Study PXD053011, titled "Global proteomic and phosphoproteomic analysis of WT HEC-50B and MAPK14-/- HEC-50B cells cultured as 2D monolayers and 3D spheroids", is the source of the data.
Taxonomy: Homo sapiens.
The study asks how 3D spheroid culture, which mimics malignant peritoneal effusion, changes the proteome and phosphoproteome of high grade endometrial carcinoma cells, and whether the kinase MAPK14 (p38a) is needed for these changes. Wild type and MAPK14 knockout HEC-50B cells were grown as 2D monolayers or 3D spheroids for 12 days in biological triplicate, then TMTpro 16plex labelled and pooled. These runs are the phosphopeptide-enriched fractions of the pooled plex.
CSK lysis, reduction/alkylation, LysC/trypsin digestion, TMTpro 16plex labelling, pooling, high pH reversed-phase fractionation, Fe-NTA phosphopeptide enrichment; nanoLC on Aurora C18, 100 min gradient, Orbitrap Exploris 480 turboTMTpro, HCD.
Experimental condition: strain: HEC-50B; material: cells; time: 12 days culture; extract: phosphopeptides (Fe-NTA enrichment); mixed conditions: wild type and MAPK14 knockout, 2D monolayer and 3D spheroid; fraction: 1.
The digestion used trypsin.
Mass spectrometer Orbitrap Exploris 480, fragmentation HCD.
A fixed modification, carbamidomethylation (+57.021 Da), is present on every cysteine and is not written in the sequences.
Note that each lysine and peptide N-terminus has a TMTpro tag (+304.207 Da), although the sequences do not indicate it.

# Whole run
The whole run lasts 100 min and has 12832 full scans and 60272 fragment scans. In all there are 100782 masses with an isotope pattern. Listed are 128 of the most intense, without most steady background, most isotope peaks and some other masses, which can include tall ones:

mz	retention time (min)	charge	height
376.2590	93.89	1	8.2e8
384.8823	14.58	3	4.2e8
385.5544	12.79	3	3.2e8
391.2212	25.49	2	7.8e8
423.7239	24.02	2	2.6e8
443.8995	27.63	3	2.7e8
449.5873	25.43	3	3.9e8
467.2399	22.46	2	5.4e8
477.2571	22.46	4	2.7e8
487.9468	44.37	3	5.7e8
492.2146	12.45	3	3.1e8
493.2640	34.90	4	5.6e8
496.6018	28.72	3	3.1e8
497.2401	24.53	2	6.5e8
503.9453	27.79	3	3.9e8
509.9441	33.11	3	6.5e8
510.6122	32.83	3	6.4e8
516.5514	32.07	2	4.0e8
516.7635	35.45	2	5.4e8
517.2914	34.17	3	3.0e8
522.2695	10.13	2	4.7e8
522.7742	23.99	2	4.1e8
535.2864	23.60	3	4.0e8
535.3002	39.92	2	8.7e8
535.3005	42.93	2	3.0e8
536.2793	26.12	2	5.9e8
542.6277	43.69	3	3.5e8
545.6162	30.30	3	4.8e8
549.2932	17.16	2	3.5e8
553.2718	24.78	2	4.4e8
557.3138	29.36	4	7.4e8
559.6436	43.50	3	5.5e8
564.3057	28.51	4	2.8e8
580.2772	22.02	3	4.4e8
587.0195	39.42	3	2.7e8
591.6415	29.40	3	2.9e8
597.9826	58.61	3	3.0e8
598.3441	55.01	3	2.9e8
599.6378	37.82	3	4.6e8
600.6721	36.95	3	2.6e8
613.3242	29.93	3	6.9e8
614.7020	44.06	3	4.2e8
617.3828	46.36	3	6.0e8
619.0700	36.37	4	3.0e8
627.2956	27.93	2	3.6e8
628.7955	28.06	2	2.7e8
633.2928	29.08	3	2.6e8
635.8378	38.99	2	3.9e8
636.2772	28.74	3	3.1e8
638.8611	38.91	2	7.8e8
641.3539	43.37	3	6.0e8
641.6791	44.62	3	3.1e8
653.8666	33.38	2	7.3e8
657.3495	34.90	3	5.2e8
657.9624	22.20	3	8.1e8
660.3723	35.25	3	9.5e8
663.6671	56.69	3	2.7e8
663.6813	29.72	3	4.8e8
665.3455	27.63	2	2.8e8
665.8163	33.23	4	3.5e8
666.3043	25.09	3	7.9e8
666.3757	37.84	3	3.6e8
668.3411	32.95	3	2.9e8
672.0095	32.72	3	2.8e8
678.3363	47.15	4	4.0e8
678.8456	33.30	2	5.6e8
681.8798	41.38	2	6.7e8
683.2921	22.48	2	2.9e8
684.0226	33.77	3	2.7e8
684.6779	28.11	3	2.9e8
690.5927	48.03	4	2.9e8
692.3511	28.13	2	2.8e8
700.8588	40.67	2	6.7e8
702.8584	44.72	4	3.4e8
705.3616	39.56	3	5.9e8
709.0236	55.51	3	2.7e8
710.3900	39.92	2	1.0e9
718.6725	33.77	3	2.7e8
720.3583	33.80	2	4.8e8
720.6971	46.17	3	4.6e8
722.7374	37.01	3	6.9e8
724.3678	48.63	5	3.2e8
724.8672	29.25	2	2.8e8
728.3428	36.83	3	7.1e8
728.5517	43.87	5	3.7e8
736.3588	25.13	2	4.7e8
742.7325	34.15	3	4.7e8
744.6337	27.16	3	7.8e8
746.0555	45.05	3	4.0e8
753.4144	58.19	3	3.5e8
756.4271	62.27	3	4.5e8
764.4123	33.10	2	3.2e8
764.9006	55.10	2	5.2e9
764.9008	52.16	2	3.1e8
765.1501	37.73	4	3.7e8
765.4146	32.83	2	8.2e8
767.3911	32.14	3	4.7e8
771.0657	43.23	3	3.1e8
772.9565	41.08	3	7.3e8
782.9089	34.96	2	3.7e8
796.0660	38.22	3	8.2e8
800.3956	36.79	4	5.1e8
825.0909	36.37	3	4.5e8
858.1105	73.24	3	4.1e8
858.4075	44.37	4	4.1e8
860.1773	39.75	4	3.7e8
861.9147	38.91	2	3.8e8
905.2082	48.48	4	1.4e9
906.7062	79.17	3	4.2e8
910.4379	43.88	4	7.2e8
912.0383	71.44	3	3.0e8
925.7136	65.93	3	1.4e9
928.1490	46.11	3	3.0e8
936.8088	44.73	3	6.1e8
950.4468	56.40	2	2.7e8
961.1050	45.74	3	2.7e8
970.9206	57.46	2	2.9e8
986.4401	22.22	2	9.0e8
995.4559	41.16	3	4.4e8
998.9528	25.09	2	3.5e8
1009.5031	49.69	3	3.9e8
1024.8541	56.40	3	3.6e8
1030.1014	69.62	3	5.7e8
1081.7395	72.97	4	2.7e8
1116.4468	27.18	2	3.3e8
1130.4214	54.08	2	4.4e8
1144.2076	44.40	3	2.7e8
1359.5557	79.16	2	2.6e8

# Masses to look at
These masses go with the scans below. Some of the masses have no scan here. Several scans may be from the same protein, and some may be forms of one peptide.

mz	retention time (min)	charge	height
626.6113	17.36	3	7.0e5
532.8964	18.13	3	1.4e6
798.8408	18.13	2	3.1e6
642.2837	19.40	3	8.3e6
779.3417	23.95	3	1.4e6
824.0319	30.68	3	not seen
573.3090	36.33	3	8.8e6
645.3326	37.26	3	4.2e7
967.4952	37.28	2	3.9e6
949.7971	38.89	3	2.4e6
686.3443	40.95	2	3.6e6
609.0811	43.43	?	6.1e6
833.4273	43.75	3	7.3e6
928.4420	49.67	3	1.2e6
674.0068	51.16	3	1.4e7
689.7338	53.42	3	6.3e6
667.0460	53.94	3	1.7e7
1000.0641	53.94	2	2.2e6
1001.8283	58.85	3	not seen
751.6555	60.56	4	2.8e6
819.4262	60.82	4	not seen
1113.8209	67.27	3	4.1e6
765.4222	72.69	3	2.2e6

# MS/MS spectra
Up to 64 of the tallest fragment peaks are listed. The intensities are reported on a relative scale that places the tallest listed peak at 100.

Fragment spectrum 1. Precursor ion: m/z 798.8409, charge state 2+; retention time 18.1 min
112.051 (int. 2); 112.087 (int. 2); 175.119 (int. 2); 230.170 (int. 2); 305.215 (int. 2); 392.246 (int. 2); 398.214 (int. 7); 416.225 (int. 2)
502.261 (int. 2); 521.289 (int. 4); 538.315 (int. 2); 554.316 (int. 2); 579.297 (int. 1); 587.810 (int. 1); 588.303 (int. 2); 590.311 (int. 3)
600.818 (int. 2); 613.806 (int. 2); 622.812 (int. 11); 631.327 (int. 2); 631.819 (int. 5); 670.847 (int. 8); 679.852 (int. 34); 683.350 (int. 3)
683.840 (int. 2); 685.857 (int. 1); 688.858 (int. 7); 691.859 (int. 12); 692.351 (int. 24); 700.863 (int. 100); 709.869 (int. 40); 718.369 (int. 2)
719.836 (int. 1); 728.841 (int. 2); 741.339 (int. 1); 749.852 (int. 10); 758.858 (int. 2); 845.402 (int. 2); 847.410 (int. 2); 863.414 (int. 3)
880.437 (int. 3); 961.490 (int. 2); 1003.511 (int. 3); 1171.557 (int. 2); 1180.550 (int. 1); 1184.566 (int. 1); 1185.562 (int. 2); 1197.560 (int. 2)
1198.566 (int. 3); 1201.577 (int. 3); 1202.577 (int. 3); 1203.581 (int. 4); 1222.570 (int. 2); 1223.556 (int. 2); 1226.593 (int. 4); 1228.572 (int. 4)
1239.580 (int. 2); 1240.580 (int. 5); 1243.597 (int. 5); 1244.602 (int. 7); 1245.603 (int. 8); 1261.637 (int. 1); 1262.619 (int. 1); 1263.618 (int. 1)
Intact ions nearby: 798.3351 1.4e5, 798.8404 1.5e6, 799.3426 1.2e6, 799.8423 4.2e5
Best candidate: SES(+79.97)QERPGS(+79.97)R
Estimated confidence: good, 90%
From: La-related protein 1B (LARP1B, Q659C4)
Annotation: 749.852: prec-H3PO4²⁺, 398.214: y4-H3PO4, 521.289: b2, 1198.566: b7, 1003.511: b6-H3PO4, 590.311: b3-H3PO4, 683.350: y6-H3PO4, 175.119: y1, 847.410: b5-H3PO4, 392.246: b1, 554.316: y5-H3PO4, 502.261: b6-H3PO4²⁺, 112.087: immonium R-NH3, 305.215: whole tag, 718.369: b4-H3PO4, 579.297: b8-H3PO4²⁺, 1180.550: b7-H2O

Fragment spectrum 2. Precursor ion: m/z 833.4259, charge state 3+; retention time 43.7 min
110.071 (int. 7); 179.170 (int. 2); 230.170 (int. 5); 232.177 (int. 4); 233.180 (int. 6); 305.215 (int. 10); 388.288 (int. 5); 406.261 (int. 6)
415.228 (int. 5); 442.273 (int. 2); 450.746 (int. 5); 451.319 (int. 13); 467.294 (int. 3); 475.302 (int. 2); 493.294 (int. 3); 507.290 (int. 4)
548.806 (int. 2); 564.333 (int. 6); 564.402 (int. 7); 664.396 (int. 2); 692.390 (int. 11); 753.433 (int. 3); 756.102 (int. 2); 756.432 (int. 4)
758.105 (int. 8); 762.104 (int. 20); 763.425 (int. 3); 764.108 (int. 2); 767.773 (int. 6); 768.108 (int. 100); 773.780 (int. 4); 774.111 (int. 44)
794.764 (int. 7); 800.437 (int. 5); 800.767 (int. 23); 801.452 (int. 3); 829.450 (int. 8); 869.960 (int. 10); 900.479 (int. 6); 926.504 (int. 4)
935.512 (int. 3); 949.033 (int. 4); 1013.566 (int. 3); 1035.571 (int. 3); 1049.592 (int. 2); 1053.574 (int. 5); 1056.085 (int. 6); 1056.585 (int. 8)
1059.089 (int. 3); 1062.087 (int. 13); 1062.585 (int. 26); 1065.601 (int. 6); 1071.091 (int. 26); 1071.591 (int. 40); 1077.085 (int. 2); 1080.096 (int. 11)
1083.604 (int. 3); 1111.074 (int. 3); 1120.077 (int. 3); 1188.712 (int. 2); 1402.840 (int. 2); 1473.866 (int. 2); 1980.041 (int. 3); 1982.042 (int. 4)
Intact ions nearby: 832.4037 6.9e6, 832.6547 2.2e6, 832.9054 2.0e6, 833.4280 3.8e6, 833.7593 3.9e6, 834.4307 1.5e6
Best candidate: TSAQHALT(+79.97)SVSRGSS(+79.97)LK
Estimated confidence: tentative, 40%
Other possibilities: TSAQHALT(+79.97)SVSRGS(+79.97)SLK, speculative, 25%; TSAQHALTSVS(+79.97)RGSS(+79.97)LK, speculative, 10%; TSAQHALTSVS(+79.97)RGS(+79.97)SLK, speculative, 5%
The peaks do not settle the modification site.
From: C-X-C chemokine receptor type 4 (CXCR4, P61073)
Annotation for the first candidate: 800.767: prec-H3PO4³⁺, 451.319: y1, 692.390: b4, 305.215: whole tag, 829.450: b5, 564.402: y2, 110.071: immonium H, 406.261: b1, 900.479: b6, 564.333: b3, 415.228: b5²⁺, 450.746: b6²⁺, 507.290: b7²⁺, 1013.566: b7, 763.425: b12-H3PO4²⁺, 801.452: a5, 493.294: b2, 467.294: y6-H3PO4²⁺, 664.396: a4, 548.806: b8-H3PO4²⁺

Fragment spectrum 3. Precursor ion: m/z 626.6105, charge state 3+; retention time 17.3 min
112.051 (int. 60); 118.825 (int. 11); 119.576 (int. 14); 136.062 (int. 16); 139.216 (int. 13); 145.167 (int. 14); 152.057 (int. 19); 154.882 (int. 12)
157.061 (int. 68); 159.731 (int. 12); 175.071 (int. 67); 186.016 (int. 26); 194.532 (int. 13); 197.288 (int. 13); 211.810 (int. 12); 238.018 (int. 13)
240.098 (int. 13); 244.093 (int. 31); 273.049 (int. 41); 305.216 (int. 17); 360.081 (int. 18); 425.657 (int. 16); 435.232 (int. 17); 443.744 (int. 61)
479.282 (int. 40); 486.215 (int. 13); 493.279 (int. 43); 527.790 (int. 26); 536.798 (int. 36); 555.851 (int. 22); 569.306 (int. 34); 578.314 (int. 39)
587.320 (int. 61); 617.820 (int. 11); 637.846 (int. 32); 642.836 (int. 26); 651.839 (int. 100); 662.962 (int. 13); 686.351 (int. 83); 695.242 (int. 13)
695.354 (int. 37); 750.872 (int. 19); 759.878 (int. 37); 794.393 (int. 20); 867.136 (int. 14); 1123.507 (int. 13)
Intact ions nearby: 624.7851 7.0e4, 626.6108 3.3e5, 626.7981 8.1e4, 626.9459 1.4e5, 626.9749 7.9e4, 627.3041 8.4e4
Best candidate: RGGHSSVSTESES(+79.97)SS
Estimated confidence: tentative, 55%
Other possibilities: RGGHSSVSTESESS(+79.97)S, speculative, 20%; RGGHSSVSTESESSS(+79.97), speculative, 10%; RGGHSSVSTES(+79.97)ESSS, speculative, 10%
The peaks do not settle the modification site.
From: C-X-C chemokine receptor type 4 (CXCR4, P61073)
Annotation for the first candidate: 651.839: b10²⁺, 686.351: b11-H2O²⁺, 175.071: y2-H2O, 587.320: b9²⁺, 443.744: b6²⁺, 493.279: b7²⁺, 578.314: b9-H2O²⁺, 759.878: b12²⁺, 695.354: b11²⁺, 536.798: b8²⁺, 642.836: b10-H2O²⁺, 527.790: b8-H2O²⁺, 794.393: b13-H3PO4²⁺, 750.872: b12-H2O²⁺, 360.081: y3, 305.216: whole tag, 435.232: b6-NH3²⁺

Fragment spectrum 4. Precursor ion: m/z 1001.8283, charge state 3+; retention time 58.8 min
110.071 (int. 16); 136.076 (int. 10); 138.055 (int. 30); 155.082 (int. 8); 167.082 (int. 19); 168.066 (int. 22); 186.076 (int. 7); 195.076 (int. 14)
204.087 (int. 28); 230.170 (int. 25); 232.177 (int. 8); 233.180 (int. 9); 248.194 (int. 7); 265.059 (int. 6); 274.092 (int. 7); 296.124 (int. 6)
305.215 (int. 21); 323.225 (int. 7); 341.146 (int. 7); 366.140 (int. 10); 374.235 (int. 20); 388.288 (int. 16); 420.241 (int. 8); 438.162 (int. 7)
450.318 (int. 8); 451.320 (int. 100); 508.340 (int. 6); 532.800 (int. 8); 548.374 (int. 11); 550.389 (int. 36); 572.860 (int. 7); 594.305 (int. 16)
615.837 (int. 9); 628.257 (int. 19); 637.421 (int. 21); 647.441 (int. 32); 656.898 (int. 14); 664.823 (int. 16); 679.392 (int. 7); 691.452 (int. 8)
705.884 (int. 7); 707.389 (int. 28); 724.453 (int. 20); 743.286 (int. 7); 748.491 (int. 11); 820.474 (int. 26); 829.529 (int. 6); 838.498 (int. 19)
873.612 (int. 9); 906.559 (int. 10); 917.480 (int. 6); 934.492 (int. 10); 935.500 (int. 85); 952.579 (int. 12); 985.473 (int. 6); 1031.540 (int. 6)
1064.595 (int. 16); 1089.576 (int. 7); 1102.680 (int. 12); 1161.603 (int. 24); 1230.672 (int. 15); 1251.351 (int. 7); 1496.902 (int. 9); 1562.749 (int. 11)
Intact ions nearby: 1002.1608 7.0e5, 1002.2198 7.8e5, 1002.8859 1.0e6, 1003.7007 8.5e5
Best candidate: DSSIIDPGTEQDLPS(+79.97)PENSSVK
Estimated confidence: firm, 99%
From: Ubiquitin carboxyl-terminal hydrolase 34 (USP34, Q70CQ2)
Annotation: 451.320: y1, 935.500: b6, 550.389: y2, 707.389: b4, 820.474: b5, 637.421: y3, 305.215: whole tag, 724.453: y4, 838.498: y5, 628.257: PGTEQD internal, 1064.595: y7, 594.305: b3, 664.823: y9²⁺, 1230.672: y9-H3PO4, 1562.749: b12, 615.837: y9-H3PO4²⁺, 532.800: y7²⁺, 420.241: b1, 155.082: PG internal, 1089.576: b8, 679.392: a4, 341.146: PEN internal, 265.059: PS(+79.97) internal

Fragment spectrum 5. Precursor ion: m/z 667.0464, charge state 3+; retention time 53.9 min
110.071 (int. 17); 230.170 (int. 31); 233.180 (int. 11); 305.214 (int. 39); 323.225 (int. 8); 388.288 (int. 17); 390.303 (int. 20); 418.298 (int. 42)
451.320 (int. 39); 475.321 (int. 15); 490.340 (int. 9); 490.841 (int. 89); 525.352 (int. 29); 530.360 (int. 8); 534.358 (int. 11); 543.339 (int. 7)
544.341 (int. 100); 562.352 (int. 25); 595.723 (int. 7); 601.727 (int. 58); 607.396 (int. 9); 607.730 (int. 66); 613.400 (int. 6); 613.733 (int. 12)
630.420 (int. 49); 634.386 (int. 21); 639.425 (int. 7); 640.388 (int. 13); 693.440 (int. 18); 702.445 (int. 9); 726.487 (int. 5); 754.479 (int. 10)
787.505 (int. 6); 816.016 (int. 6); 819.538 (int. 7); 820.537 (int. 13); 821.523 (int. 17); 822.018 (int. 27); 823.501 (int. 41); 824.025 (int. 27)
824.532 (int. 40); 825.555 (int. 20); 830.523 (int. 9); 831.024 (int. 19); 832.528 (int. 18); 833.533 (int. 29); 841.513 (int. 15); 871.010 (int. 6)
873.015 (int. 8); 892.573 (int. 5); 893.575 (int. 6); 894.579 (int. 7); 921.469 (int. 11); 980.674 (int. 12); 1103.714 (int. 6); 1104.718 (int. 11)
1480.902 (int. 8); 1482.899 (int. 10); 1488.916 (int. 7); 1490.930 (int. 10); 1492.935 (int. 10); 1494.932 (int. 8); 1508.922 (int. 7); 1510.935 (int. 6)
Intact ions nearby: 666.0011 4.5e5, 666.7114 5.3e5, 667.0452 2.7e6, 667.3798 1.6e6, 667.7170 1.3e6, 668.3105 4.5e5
Best candidate: IGS(+79.97)PLS(+79.97)PKK
Estimated confidence: firm, 99%
From: La-related protein 1B (LARP1B, Q659C4)
Annotation: 544.341: b3-H3PO4, 490.841: y3²⁺, 630.420: y6-H3PO4²⁺, 418.298: b1, 451.320: y1, 305.214: whole tag, 525.352: y4-H3PO4²⁺, 634.386: prec-H3PO4³⁺, 390.303: a1, 475.321: b2, 980.674: y3, 921.469: b6-H3PO4, 754.479: b5-H3PO4

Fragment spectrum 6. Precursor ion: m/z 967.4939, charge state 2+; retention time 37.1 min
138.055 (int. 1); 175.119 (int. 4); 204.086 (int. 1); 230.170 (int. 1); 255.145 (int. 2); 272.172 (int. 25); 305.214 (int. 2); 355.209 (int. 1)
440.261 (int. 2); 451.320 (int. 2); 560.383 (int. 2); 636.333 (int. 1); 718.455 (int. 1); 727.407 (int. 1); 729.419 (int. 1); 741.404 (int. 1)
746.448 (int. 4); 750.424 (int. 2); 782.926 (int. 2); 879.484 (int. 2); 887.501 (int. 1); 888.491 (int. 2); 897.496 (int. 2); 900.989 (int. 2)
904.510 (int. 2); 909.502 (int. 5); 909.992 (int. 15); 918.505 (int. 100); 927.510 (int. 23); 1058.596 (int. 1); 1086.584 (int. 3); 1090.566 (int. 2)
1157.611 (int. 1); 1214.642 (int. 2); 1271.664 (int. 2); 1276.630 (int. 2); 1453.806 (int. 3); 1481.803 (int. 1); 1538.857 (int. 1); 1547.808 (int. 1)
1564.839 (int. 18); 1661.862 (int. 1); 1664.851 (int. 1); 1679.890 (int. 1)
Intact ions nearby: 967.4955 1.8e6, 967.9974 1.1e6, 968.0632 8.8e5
Best candidate: VRGEGPGEAGGPLT(+79.97)PR
Estimated confidence: firm, 99%
From: ETS domain-containing transcription factor ERF (ERF, P50548)
Annotation: 918.505: prec-H3PO4²⁺, 272.172: y2, 1564.839: b14-H3PO4, 175.119: y1, 746.448: b4, 1086.584: b8, 1453.806: a13, 782.926: b14-H3PO4²⁺, 1271.664: b11, 750.424: y8-H3PO4, 1090.566: y12-H3PO4, 255.145: y2-NH3, 560.383: b2, 1276.630: y14-H3PO4, 305.214: whole tag, 1214.642: b10, 729.419: b4-NH3, 1481.803: b13, 718.455: a4, 741.404: b13²⁺, 636.333: b11²⁺, 1157.611: b9, 1058.596: a8, 355.209: y3-H3PO4

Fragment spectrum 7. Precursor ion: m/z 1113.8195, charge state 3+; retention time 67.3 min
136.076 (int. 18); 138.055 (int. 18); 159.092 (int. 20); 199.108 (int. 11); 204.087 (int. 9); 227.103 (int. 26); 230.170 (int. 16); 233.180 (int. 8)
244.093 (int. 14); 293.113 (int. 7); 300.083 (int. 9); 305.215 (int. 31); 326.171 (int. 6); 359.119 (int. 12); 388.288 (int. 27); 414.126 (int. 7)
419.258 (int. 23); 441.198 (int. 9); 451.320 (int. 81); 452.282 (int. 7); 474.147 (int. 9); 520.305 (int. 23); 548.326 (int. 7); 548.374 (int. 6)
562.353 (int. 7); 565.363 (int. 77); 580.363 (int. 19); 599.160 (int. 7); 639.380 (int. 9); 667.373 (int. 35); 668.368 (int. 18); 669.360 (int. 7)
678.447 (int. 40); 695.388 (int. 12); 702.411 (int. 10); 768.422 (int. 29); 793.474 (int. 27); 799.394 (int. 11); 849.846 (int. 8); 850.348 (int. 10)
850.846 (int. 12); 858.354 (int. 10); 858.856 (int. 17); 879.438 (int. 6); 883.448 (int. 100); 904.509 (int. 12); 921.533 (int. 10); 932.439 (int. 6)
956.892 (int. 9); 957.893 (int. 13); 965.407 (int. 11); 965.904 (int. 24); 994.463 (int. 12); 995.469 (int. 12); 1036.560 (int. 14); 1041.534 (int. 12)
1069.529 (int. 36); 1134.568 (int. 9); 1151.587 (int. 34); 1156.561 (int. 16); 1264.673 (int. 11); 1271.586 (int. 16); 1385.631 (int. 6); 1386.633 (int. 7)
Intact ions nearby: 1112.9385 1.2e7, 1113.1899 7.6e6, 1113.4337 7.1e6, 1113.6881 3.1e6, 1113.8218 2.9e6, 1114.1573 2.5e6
Best candidate: NTFTDWSDNDS(+79.97)DYEIDDQDLNK at M+1
Estimated confidence: fair, 80%
Other possibilities: NTFTDWSDN(+0.98)DS(+79.97)DYEIDDQDLNK, speculative, 10%; NTFTDWSDNDSDY(+79.97)EIDDQDLNK at M+1, speculative, 10%
From: La-related protein 1B (LARP1B, Q659C4)
Annotation for the first candidate: 883.448: b5, 451.320: y1, 565.363: y2, 678.447: y3, 1069.529: b6, 667.373: b3, 1151.587: y7, 305.215: whole tag, 768.422: b4, 793.474: y4, 419.258: b1, 520.305: b2, 159.092: immonium W, 136.076: immonium Y, 1156.561: b7, 1271.586: b8, 1036.560: y6, 244.093: DQ internal, 359.119: DDQ internal, 904.509: y5-NH3, 1041.534: a6, 1264.673: y8, 921.533: y5, 1134.568: y7-NH3, 474.147: DDQD internal, 639.380: a3, 293.113: YE internal, 1386.633: b9+i, 1385.631: b9

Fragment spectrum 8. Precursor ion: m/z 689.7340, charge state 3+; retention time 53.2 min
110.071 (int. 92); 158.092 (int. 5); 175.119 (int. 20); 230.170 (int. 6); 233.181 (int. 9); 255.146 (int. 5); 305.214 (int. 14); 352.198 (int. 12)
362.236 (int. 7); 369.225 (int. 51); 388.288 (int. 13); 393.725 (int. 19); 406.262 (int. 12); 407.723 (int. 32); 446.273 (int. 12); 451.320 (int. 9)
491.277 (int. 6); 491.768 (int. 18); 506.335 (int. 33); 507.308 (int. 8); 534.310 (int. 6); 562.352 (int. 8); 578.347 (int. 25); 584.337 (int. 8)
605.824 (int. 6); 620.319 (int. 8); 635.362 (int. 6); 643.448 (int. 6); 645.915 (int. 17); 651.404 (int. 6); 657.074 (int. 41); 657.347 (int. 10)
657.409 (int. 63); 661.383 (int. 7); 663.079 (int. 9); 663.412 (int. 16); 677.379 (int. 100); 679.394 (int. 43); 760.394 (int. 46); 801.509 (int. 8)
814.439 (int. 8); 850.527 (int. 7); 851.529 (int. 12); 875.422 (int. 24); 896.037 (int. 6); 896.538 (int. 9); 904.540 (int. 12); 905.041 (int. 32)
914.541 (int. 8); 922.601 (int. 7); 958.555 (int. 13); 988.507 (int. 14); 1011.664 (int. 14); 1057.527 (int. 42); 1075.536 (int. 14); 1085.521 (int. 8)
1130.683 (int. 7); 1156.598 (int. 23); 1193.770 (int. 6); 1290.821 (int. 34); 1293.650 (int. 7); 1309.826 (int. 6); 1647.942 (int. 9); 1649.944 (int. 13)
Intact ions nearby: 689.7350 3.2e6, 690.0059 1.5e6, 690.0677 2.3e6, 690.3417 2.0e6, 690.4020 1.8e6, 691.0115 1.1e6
Best candidate: TTATPLS(+79.97)PLKPPR
Estimated confidence: firm, 99%
From: Zinc finger matrin-type protein 4 (ZMAT4, Q9H898)
Annotation: 657.409: prec-H3PO4³⁺+i, 369.225: y3, 679.394: b4, 657.074: prec-H3PO4³⁺, 1290.821: y9-H3PO4, 506.335: y6²⁺, 578.347: b3, 175.119: y1, 645.915: y9-H3PO4²⁺, 305.214: whole tag, 1011.664: y6, 958.555: b7-H3PO4, 352.198: y3-NH3, 406.262: b1, 507.308: b2, 661.383: b4-H2O, 651.404: a4, 1193.770: y8-H3PO4, 643.448: PLK internal, 255.146: y2-NH3, 158.092: y1-NH3

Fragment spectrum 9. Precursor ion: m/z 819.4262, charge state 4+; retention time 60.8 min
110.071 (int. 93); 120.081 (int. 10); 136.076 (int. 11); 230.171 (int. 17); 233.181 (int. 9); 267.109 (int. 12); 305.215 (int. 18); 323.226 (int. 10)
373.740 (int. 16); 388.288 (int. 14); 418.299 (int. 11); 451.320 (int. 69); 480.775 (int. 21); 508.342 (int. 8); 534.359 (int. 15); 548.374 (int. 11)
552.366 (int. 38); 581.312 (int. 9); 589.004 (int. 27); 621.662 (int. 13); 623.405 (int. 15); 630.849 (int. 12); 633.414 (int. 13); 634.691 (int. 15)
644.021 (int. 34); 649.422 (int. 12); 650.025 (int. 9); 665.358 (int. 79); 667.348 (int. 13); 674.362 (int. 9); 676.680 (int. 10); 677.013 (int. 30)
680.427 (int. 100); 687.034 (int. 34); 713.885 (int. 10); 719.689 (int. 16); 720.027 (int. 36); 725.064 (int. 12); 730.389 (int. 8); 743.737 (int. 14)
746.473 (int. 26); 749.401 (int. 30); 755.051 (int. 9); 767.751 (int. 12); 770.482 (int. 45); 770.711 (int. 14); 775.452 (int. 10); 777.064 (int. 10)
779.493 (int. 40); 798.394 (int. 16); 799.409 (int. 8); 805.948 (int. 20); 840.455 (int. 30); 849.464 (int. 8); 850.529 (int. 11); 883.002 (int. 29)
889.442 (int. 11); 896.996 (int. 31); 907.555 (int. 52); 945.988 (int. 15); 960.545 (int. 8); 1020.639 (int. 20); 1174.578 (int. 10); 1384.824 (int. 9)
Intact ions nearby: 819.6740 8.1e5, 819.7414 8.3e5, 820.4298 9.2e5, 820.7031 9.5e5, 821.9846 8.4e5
Best candidate: SVRPTDSNVS(+79.97)PAIS(+79.97)IHEIGAVGATK
Estimated confidence: firm, 99%
From: Phosphorylase b kinase regulatory subunit alpha, skeletal muscle isoform (PHKA1, P46020)
Annotation: 680.427: y4, 110.071: immonium H, 665.358: b10-H3PO4²⁺, 451.320: y1, 907.555: y7, 779.493: y5, 552.366: y2, 749.401: b12-H3PO4²⁺, 840.455: y13²⁺, 480.775: b6²⁺, 1020.639: y8, 805.948: b13-H3PO4²⁺, 305.215: whole tag, 798.394: b12²⁺, 623.405: y3, 945.988: b15-H3PO4²⁺, 534.359: y2-H2O, 267.109: HE internal, 630.849: b9²⁺, 889.442: b14-H3PO4²⁺, 850.529: y6, 713.885: b11-H3PO4²⁺, 581.312: b8²⁺, 960.545: b6

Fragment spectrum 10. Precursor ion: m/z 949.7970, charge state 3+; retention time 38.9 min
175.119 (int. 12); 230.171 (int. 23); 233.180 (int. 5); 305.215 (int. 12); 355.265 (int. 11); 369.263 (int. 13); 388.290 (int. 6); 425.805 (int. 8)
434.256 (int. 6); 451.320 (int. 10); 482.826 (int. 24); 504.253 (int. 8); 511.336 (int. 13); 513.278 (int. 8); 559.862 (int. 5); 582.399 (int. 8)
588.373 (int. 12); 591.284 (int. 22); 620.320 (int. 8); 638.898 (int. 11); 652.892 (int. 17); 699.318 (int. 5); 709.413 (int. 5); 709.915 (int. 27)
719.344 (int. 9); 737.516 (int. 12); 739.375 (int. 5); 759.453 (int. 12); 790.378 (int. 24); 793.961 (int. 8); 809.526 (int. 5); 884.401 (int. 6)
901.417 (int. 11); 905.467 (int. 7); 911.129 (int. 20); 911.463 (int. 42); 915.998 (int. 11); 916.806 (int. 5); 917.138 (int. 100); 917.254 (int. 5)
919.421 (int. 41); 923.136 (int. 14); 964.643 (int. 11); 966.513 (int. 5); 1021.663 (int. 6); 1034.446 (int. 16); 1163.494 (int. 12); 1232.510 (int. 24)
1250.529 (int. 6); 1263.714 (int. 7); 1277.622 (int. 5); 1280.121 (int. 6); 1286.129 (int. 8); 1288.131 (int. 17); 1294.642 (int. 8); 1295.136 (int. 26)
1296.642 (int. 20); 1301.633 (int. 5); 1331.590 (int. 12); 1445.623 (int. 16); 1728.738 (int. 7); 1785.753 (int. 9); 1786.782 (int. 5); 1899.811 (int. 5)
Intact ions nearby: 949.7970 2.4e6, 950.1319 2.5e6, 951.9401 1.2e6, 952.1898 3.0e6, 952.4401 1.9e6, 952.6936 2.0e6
Best candidate: KLNGPGENVS(+79.97)EDEAQSSNQR
Estimated confidence: firm, 99%
From: La-related protein 1B (LARP1B, Q659C4)
Annotation: 917.138: prec-H3PO4³⁺, 919.421: y8, 709.915: b8²⁺, 790.378: y7, 482.826: b3²⁺, 1232.510: y11-H3PO4, 591.284: y5, 652.892: b7²⁺, 1034.446: y9, 1445.623: y13-H3PO4, 511.336: b4²⁺, 369.263: b1²⁺, 175.119: y1, 305.215: whole tag, 1163.494: y10, 1331.590: y12-H3PO4, 588.373: b6²⁺, 737.516: b1, 759.453: b9²⁺, 901.417: y8-H2O, 964.643: b3, 915.998: b12-H3PO4²⁺, 719.344: y6, 1785.753: y17-H3PO4, 504.253: y4, 425.805: b2²⁺, 793.961: b10-H3PO4²⁺, 1728.738: y16-H3PO4, 1021.663: b4, 1899.811: y18-H3PO4, 559.862: b5²⁺

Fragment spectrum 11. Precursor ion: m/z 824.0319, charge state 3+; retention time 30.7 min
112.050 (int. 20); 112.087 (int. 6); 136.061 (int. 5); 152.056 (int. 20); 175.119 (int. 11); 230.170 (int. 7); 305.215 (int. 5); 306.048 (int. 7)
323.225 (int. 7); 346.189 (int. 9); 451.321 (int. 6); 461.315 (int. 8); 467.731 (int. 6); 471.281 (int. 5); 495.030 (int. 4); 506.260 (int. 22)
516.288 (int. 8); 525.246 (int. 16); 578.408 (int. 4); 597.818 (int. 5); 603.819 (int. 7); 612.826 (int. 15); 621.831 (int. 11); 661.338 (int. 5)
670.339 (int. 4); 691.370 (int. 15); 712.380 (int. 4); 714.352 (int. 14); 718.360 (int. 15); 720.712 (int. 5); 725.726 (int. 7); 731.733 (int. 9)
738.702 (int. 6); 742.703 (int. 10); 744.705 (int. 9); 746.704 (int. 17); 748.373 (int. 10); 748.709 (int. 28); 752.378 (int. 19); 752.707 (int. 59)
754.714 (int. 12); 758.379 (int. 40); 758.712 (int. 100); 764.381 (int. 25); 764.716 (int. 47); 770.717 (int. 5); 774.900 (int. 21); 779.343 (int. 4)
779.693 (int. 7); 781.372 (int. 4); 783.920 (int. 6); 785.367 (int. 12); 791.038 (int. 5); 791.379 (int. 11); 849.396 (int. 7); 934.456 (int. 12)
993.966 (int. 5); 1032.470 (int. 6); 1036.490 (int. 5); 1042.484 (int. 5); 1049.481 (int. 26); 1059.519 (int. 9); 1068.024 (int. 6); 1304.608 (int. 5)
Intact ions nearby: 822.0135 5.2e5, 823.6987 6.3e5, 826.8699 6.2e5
Best candidate: RDDQDDVSS(+79.97)VRS(+79.97)EGGNIR at M+1
Estimated confidence: tentative, 40%
Other possibilities: RDDQDDVS(+79.97)SVRS(+79.97)EGGNIR at M+1, tentative, 40%; RDDQDDVS(+79.97)S(+79.97)VRSEGGNIR at M+1, speculative, 5%
The peaks do not settle the modification site.
From: La-related protein 1B (LARP1B, Q659C4)
Annotation for the first candidate: 1049.481: b6, 525.246: b6²⁺, 691.370: b3, 714.352: y7-H3PO4, 934.456: b5, 175.119: y1, 791.379: prec-H3PO4³⁺+i, 346.189: b3²⁺, 516.288: y5, 461.315: b1, 467.731: b5²⁺, 112.087: immonium R-NH3, 791.038: prec-H3PO4³⁺, 1304.608: b9-H3PO4, 305.215: whole tag

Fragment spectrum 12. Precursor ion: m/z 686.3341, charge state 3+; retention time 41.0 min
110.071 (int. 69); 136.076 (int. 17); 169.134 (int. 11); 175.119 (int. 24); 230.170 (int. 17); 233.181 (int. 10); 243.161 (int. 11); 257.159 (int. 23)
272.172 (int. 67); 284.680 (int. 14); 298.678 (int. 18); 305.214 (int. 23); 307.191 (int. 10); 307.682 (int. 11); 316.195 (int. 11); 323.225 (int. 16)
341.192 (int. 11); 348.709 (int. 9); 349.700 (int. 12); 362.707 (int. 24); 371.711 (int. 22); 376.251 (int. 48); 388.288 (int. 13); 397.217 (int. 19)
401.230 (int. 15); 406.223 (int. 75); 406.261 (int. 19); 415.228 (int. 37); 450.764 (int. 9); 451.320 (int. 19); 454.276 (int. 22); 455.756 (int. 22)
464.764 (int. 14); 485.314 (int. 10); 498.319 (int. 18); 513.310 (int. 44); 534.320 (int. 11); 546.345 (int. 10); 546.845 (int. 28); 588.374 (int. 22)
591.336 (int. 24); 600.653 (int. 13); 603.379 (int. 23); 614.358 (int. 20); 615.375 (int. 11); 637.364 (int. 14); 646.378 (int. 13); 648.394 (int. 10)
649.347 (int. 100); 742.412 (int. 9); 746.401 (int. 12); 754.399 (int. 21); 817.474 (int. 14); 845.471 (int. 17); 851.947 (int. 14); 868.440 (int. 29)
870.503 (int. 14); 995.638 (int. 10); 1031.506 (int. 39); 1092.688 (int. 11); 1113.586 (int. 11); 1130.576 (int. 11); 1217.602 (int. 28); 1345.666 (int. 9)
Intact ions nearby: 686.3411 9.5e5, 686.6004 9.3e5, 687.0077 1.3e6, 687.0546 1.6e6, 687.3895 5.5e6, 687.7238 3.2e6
Best candidate: AHTQSVYNYHLS(+79.97)PR
Estimated confidence: firm, 99%
From: ETS domain-containing transcription factor ERF (ERF, P50548)
Annotation: 406.223: b5-H2O²⁺, 110.071: immonium H, 272.172: y2, 376.251: b1, 513.310: b2, 1031.506: y8-H3PO4, 415.228: b5²⁺, 868.440: y7-H3PO4, 1217.602: y10-H3PO4, 591.336: y5-H3PO4, 362.707: b4-H2O²⁺, 175.119: y1, 257.159: b2²⁺, 305.214: whole tag, 455.756: b6-H2O²⁺, 454.276: y4-H3PO4, 371.711: b4²⁺, 754.399: y6-H3PO4, 614.358: b3, 298.678: b3-H2O²⁺, 136.076: immonium Y, 464.764: b6²⁺, 1130.576: y9-H3PO4, 307.682: b3²⁺, 341.192: y3-H3PO4, 485.314: a2, 742.412: b4, 1345.666: y11-H3PO4

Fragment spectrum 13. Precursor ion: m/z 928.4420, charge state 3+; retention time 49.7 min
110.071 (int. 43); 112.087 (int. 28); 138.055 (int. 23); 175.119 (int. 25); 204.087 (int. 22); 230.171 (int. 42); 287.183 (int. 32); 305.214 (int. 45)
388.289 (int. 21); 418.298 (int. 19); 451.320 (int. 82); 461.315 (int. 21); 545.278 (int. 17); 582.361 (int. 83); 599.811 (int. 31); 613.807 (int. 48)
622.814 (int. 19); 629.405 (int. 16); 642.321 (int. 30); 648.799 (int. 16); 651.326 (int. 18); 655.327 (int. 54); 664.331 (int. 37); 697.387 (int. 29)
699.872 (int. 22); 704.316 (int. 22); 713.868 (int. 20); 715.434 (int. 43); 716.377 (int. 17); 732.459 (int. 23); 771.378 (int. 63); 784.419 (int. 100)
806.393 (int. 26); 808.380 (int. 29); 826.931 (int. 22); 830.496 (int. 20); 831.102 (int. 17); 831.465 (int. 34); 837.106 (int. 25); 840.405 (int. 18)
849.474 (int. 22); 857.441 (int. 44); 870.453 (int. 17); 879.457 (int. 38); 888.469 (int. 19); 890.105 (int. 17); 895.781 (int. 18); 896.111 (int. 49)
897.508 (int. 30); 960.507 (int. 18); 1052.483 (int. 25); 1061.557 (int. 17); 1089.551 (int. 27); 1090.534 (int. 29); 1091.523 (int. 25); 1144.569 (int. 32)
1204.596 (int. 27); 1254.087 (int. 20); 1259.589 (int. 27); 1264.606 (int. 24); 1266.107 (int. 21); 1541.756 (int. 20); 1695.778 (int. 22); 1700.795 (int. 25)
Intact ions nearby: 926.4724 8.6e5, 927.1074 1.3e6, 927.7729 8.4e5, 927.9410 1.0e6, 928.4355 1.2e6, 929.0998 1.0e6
Best candidate: RVS(+79.97)SDEEHTVDSCISDMK
Estimated confidence: tentative, 50%
Other possibilities: RVSS(+79.97)DEEHTVDSCISDMK, speculative, 30%; RVSSDEEHT(+79.97)VDSCISDMK, speculative, 10%
The peaks do not settle the modification site.
From: Ubiquitin carboxyl-terminal hydrolase 34 (USP34, Q70CQ2)
Annotation for the first candidate: 784.419: y4, 582.361: y2, 451.320: y1, 771.378: b11-H3PO4²⁺, 896.111: prec-H3PO4³⁺+i, 613.807: b8-H3PO4²⁺, 305.214: whole tag, 110.071: immonium H, 664.331: b9-H3PO4²⁺, 831.465: b5-H3PO4, 1144.569: y7, 897.508: y5, 697.387: y3, 112.087: immonium R-NH3, 1089.551: b7-H3PO4, 1259.589: y8, 1052.483: b16-H3PO4²⁺, 704.316: b9-H2O²⁺, 461.315: b1, 1541.756: b11-H3PO4, 713.868: b10-H3PO4²⁺, 895.781: prec-H3PO4³⁺, 960.507: b6-H3PO4, 545.278: b7-H3PO4²⁺, 629.405: b3-H3PO4

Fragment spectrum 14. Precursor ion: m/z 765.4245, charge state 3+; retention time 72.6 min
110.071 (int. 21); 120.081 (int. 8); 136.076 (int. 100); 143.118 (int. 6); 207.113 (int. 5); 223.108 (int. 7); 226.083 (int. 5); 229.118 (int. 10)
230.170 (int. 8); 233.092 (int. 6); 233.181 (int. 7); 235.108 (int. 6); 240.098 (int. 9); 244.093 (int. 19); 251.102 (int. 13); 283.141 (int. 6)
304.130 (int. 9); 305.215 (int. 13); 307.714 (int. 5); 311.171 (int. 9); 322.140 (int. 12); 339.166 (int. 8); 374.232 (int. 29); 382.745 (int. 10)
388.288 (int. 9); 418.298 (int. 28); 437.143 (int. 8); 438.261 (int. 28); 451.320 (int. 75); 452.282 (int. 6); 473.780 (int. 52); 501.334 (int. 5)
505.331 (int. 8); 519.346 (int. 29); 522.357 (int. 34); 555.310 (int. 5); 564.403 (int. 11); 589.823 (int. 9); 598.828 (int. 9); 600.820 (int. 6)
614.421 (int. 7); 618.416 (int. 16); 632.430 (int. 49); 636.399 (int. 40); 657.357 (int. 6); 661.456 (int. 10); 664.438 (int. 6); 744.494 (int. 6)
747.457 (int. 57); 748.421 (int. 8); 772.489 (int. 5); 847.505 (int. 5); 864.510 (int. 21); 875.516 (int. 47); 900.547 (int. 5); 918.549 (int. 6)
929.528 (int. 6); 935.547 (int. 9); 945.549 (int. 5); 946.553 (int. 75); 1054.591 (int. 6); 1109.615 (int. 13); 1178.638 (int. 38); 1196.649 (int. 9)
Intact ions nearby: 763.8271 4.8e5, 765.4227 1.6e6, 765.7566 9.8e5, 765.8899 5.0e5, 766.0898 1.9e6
Best candidate: LTLDQAYSYAVENAK
Estimated confidence: firm, 99%
From: Tryptophan--tRNA ligase, cytoplasmic (WARS1, P23381)
Annotation: 136.076: immonium Y, 946.553: b6, 451.320: y1, 747.457: b4, 632.430: b3, 875.516: b5, 636.399: y3, 1178.638: b8-H2O, 522.357: y2, 519.346: b2, 418.298: b1, 864.510: y5, 244.093: DQ internal, 1109.615: b7, 305.215: whole tag, 251.102: YS internal, 322.140: AYS internal, 229.118: LD internal, 1196.649: b8, 304.130: AYS-H2O internal, 935.547: y6, 748.421: y4-NH3, 505.331: y2-NH3, 614.421: b3-H2O, 223.108: YS-CO internal, 235.108: AY internal, 233.092: YS-H2O internal, 929.528: b6-NH3, 501.334: b2-H2O, 207.113: AY-CO internal

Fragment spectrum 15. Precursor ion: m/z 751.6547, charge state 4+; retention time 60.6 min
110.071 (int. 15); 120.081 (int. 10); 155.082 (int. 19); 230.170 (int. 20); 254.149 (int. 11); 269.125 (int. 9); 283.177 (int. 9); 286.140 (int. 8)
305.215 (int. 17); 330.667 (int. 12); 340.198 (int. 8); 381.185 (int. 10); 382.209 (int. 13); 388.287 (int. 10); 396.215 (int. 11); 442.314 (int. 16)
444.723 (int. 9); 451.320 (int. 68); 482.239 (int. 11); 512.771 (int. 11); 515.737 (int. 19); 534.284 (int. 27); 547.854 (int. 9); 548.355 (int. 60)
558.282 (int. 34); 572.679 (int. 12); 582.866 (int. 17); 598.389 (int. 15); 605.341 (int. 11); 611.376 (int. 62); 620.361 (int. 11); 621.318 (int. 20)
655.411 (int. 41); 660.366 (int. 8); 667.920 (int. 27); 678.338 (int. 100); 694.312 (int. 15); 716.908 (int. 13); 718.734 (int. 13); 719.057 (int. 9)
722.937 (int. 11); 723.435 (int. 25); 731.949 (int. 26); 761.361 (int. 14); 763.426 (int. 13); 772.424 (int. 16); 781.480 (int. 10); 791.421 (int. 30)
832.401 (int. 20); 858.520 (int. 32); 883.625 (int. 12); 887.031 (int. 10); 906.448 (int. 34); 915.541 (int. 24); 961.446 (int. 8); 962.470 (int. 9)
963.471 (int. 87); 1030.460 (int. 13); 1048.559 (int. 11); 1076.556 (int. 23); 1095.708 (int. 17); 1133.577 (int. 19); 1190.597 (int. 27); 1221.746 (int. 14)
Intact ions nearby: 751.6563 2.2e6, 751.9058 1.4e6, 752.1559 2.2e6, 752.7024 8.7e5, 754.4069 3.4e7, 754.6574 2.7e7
Best candidate: GGDSGLDGLGGPGVQLGS(+79.97)PDKK
Estimated confidence: firm, 99%
From: Pygopus homolog 1 (PYGO1, Q9Y3Y4)
Annotation: 678.338: b5, 963.471: b8, 451.320: y1, 611.376: y6-H3PO4²⁺, 548.355: y4²⁺, 906.448: b7, 858.520: y11-H3PO4²⁺, 791.421: b6, 1190.597: b11, 534.284: b3, 667.920: y7-H3PO4²⁺, 731.949: y8-H3PO4²⁺, 915.541: y13-H3PO4²⁺, 1076.556: b9, 621.318: b4, 1133.577: b10, 155.082: GP internal, 1095.708: y4, 305.215: whole tag, 582.866: y5-H3PO4²⁺, 772.424: y8-NH3²⁺, 442.314: y2²⁺, 1221.746: y6-H3PO4, 763.426: a6, 382.209: PGVQ internal, 716.908: y7²⁺, 883.625: y2, 605.341: y11³⁺, 1048.559: a9, 254.149: PGV internal, 781.480: y9-H3PO4²⁺, 887.031: y12-H3PO4²⁺, 269.125: GGPG internal, 660.366: y6²⁺, 286.140: GLD internal

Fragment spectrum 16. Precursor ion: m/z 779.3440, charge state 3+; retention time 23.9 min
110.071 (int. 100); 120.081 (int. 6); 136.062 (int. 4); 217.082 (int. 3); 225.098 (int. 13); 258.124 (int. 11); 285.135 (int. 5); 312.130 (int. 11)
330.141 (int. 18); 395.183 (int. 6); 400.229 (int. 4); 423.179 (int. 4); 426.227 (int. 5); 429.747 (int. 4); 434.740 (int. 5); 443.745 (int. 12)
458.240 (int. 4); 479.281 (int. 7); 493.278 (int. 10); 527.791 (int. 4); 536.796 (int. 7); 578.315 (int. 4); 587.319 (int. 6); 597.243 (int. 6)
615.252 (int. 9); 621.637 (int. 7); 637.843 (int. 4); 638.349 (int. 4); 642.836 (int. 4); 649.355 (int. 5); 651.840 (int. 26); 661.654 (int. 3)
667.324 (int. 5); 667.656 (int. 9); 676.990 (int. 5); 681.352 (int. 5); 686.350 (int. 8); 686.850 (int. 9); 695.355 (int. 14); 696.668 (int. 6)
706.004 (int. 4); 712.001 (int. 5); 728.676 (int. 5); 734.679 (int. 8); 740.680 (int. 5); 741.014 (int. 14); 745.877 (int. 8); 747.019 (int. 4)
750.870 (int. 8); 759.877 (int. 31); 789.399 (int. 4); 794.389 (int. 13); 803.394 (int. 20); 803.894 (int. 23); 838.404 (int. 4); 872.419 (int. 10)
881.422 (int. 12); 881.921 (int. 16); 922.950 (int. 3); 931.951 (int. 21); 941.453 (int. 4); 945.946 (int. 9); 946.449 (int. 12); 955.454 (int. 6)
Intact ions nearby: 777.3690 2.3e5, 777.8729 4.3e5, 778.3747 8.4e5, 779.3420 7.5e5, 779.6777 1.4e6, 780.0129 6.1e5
Best candidate: RGGHSSVSTESESSS(+79.97)FHSS
Estimated confidence: speculative, 30%
Other possibilities: RGGHSSVSTESES(+79.97)SSFHSS, speculative, 25%; RGGHSSVSTESESS(+79.97)SFHSS, speculative, 20%; RGGHSSVSTES(+79.97)ESSSFHSS, speculative, 10%
The peaks do not settle the modification site.
From: C-X-C chemokine receptor type 4 (CXCR4, P61073)
Annotation for the first candidate: 110.071: immonium H, 759.877: b12²⁺, 651.840: b10²⁺, 803.894: b13²⁺+i, 803.394: b13²⁺, 330.141: y3, 881.921: b15-H3PO4²⁺+i, 695.355: b11²⁺, 794.389: b13-H2O²⁺, 225.098: HS internal, 881.422: b15-H3PO4²⁺, 443.745: b6²⁺, 312.130: y3-H2O, 493.278: b7²⁺, 686.850: b11-H2O²⁺+i, 750.870: b12-H2O²⁺, 686.350: b11-H2O²⁺, 536.796: b8²⁺, 120.081: immonium F, 587.319: b9²⁺, 285.135: FH internal, 434.740: b6-H2O²⁺, 527.791: b8-H2O²⁺, 400.229: b5²⁺, 578.315: b9-H2O²⁺, 838.404: b14-NH3²⁺, 642.836: b10-H2O²⁺, 217.082: ES internal

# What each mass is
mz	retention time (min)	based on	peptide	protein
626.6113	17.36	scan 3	RGGHSSVSTESES(+79.97)SS (site uncertain)	CXCR4
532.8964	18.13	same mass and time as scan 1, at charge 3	SES(+79.97)QERPGS(+79.97)R	LARP1B
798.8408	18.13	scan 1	SES(+79.97)QERPGS(+79.97)R	LARP1B
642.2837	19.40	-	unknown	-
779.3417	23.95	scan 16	RGGHSSVSTESESSS(+79.97)FHSS (site uncertain)	CXCR4
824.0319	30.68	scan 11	RDDQDDVSS(+79.97)VRS(+79.97)EGGNIR at M+1 (site uncertain)	LARP1B
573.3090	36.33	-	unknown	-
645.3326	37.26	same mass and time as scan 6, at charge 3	VRGEGPGEAGGPLT(+79.97)PR	ERF
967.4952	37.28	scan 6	VRGEGPGEAGGPLT(+79.97)PR	ERF
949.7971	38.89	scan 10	KLNGPGENVS(+79.97)EDEAQSSNQR	LARP1B
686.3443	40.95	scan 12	AHTQSVYNYHLS(+79.97)PR	ERF
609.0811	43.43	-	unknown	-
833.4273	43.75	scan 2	TSAQHALT(+79.97)SVSRGSS(+79.97)LK (site uncertain)	CXCR4
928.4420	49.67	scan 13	RVS(+79.97)SDEEHTVDSCISDMK (site uncertain)	USP34
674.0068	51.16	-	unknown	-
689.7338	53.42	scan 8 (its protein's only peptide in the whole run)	TTATPLS(+79.97)PLKPPR	ZMAT4 (rests on one peptide)
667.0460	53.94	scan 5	IGS(+79.97)PLS(+79.97)PKK	LARP1B
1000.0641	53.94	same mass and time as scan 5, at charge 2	IGS(+79.97)PLS(+79.97)PKK	LARP1B
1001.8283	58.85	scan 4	DSSIIDPGTEQDLPS(+79.97)PENSSVK	USP34
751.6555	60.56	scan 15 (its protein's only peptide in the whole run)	GGDSGLDGLGGPGVQLGS(+79.97)PDKK	PYGO1 (rests on one peptide)
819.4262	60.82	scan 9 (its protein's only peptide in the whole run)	SVRPTDSNVS(+79.97)PAIS(+79.97)IHEIGAVGATK	PHKA1 (rests on one peptide)
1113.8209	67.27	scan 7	NTFTDWSDNDS(+79.97)DYEIDDQDLNK at M+1 (modification uncertain)	LARP1B
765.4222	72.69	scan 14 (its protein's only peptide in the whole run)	LTLDQAYSYAVENAK	WARS1 (rests on one peptide)

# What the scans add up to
- Scans 1, 5, 7, 10 and 11: 5 peptides of La-related protein 1B (LARP1B, Q659C4). These scans cover residues 51-70, 88-97, 128-145, 338-346 and 426-447 of its 914 residues.
- Scans 2, 3 and 16: 3 peptides of C-X-C chemokine receptor type 4 (CXCR4, P61073). These scans cover residues 311-327 and 334-352 of its 352 residues.
- Scans 4 and 13: 2 peptides of Ubiquitin carboxyl-terminal hydrolase 34 (USP34, Q70CQ2). These scans cover residues 3356-3373 and 3392-3413 of its 3546 residues.
- Scans 6 and 12: 2 peptides of ETS domain-containing transcription factor ERF (ERF, P50548). These scans cover residues 316-329 and 513-528 of its 548 residues.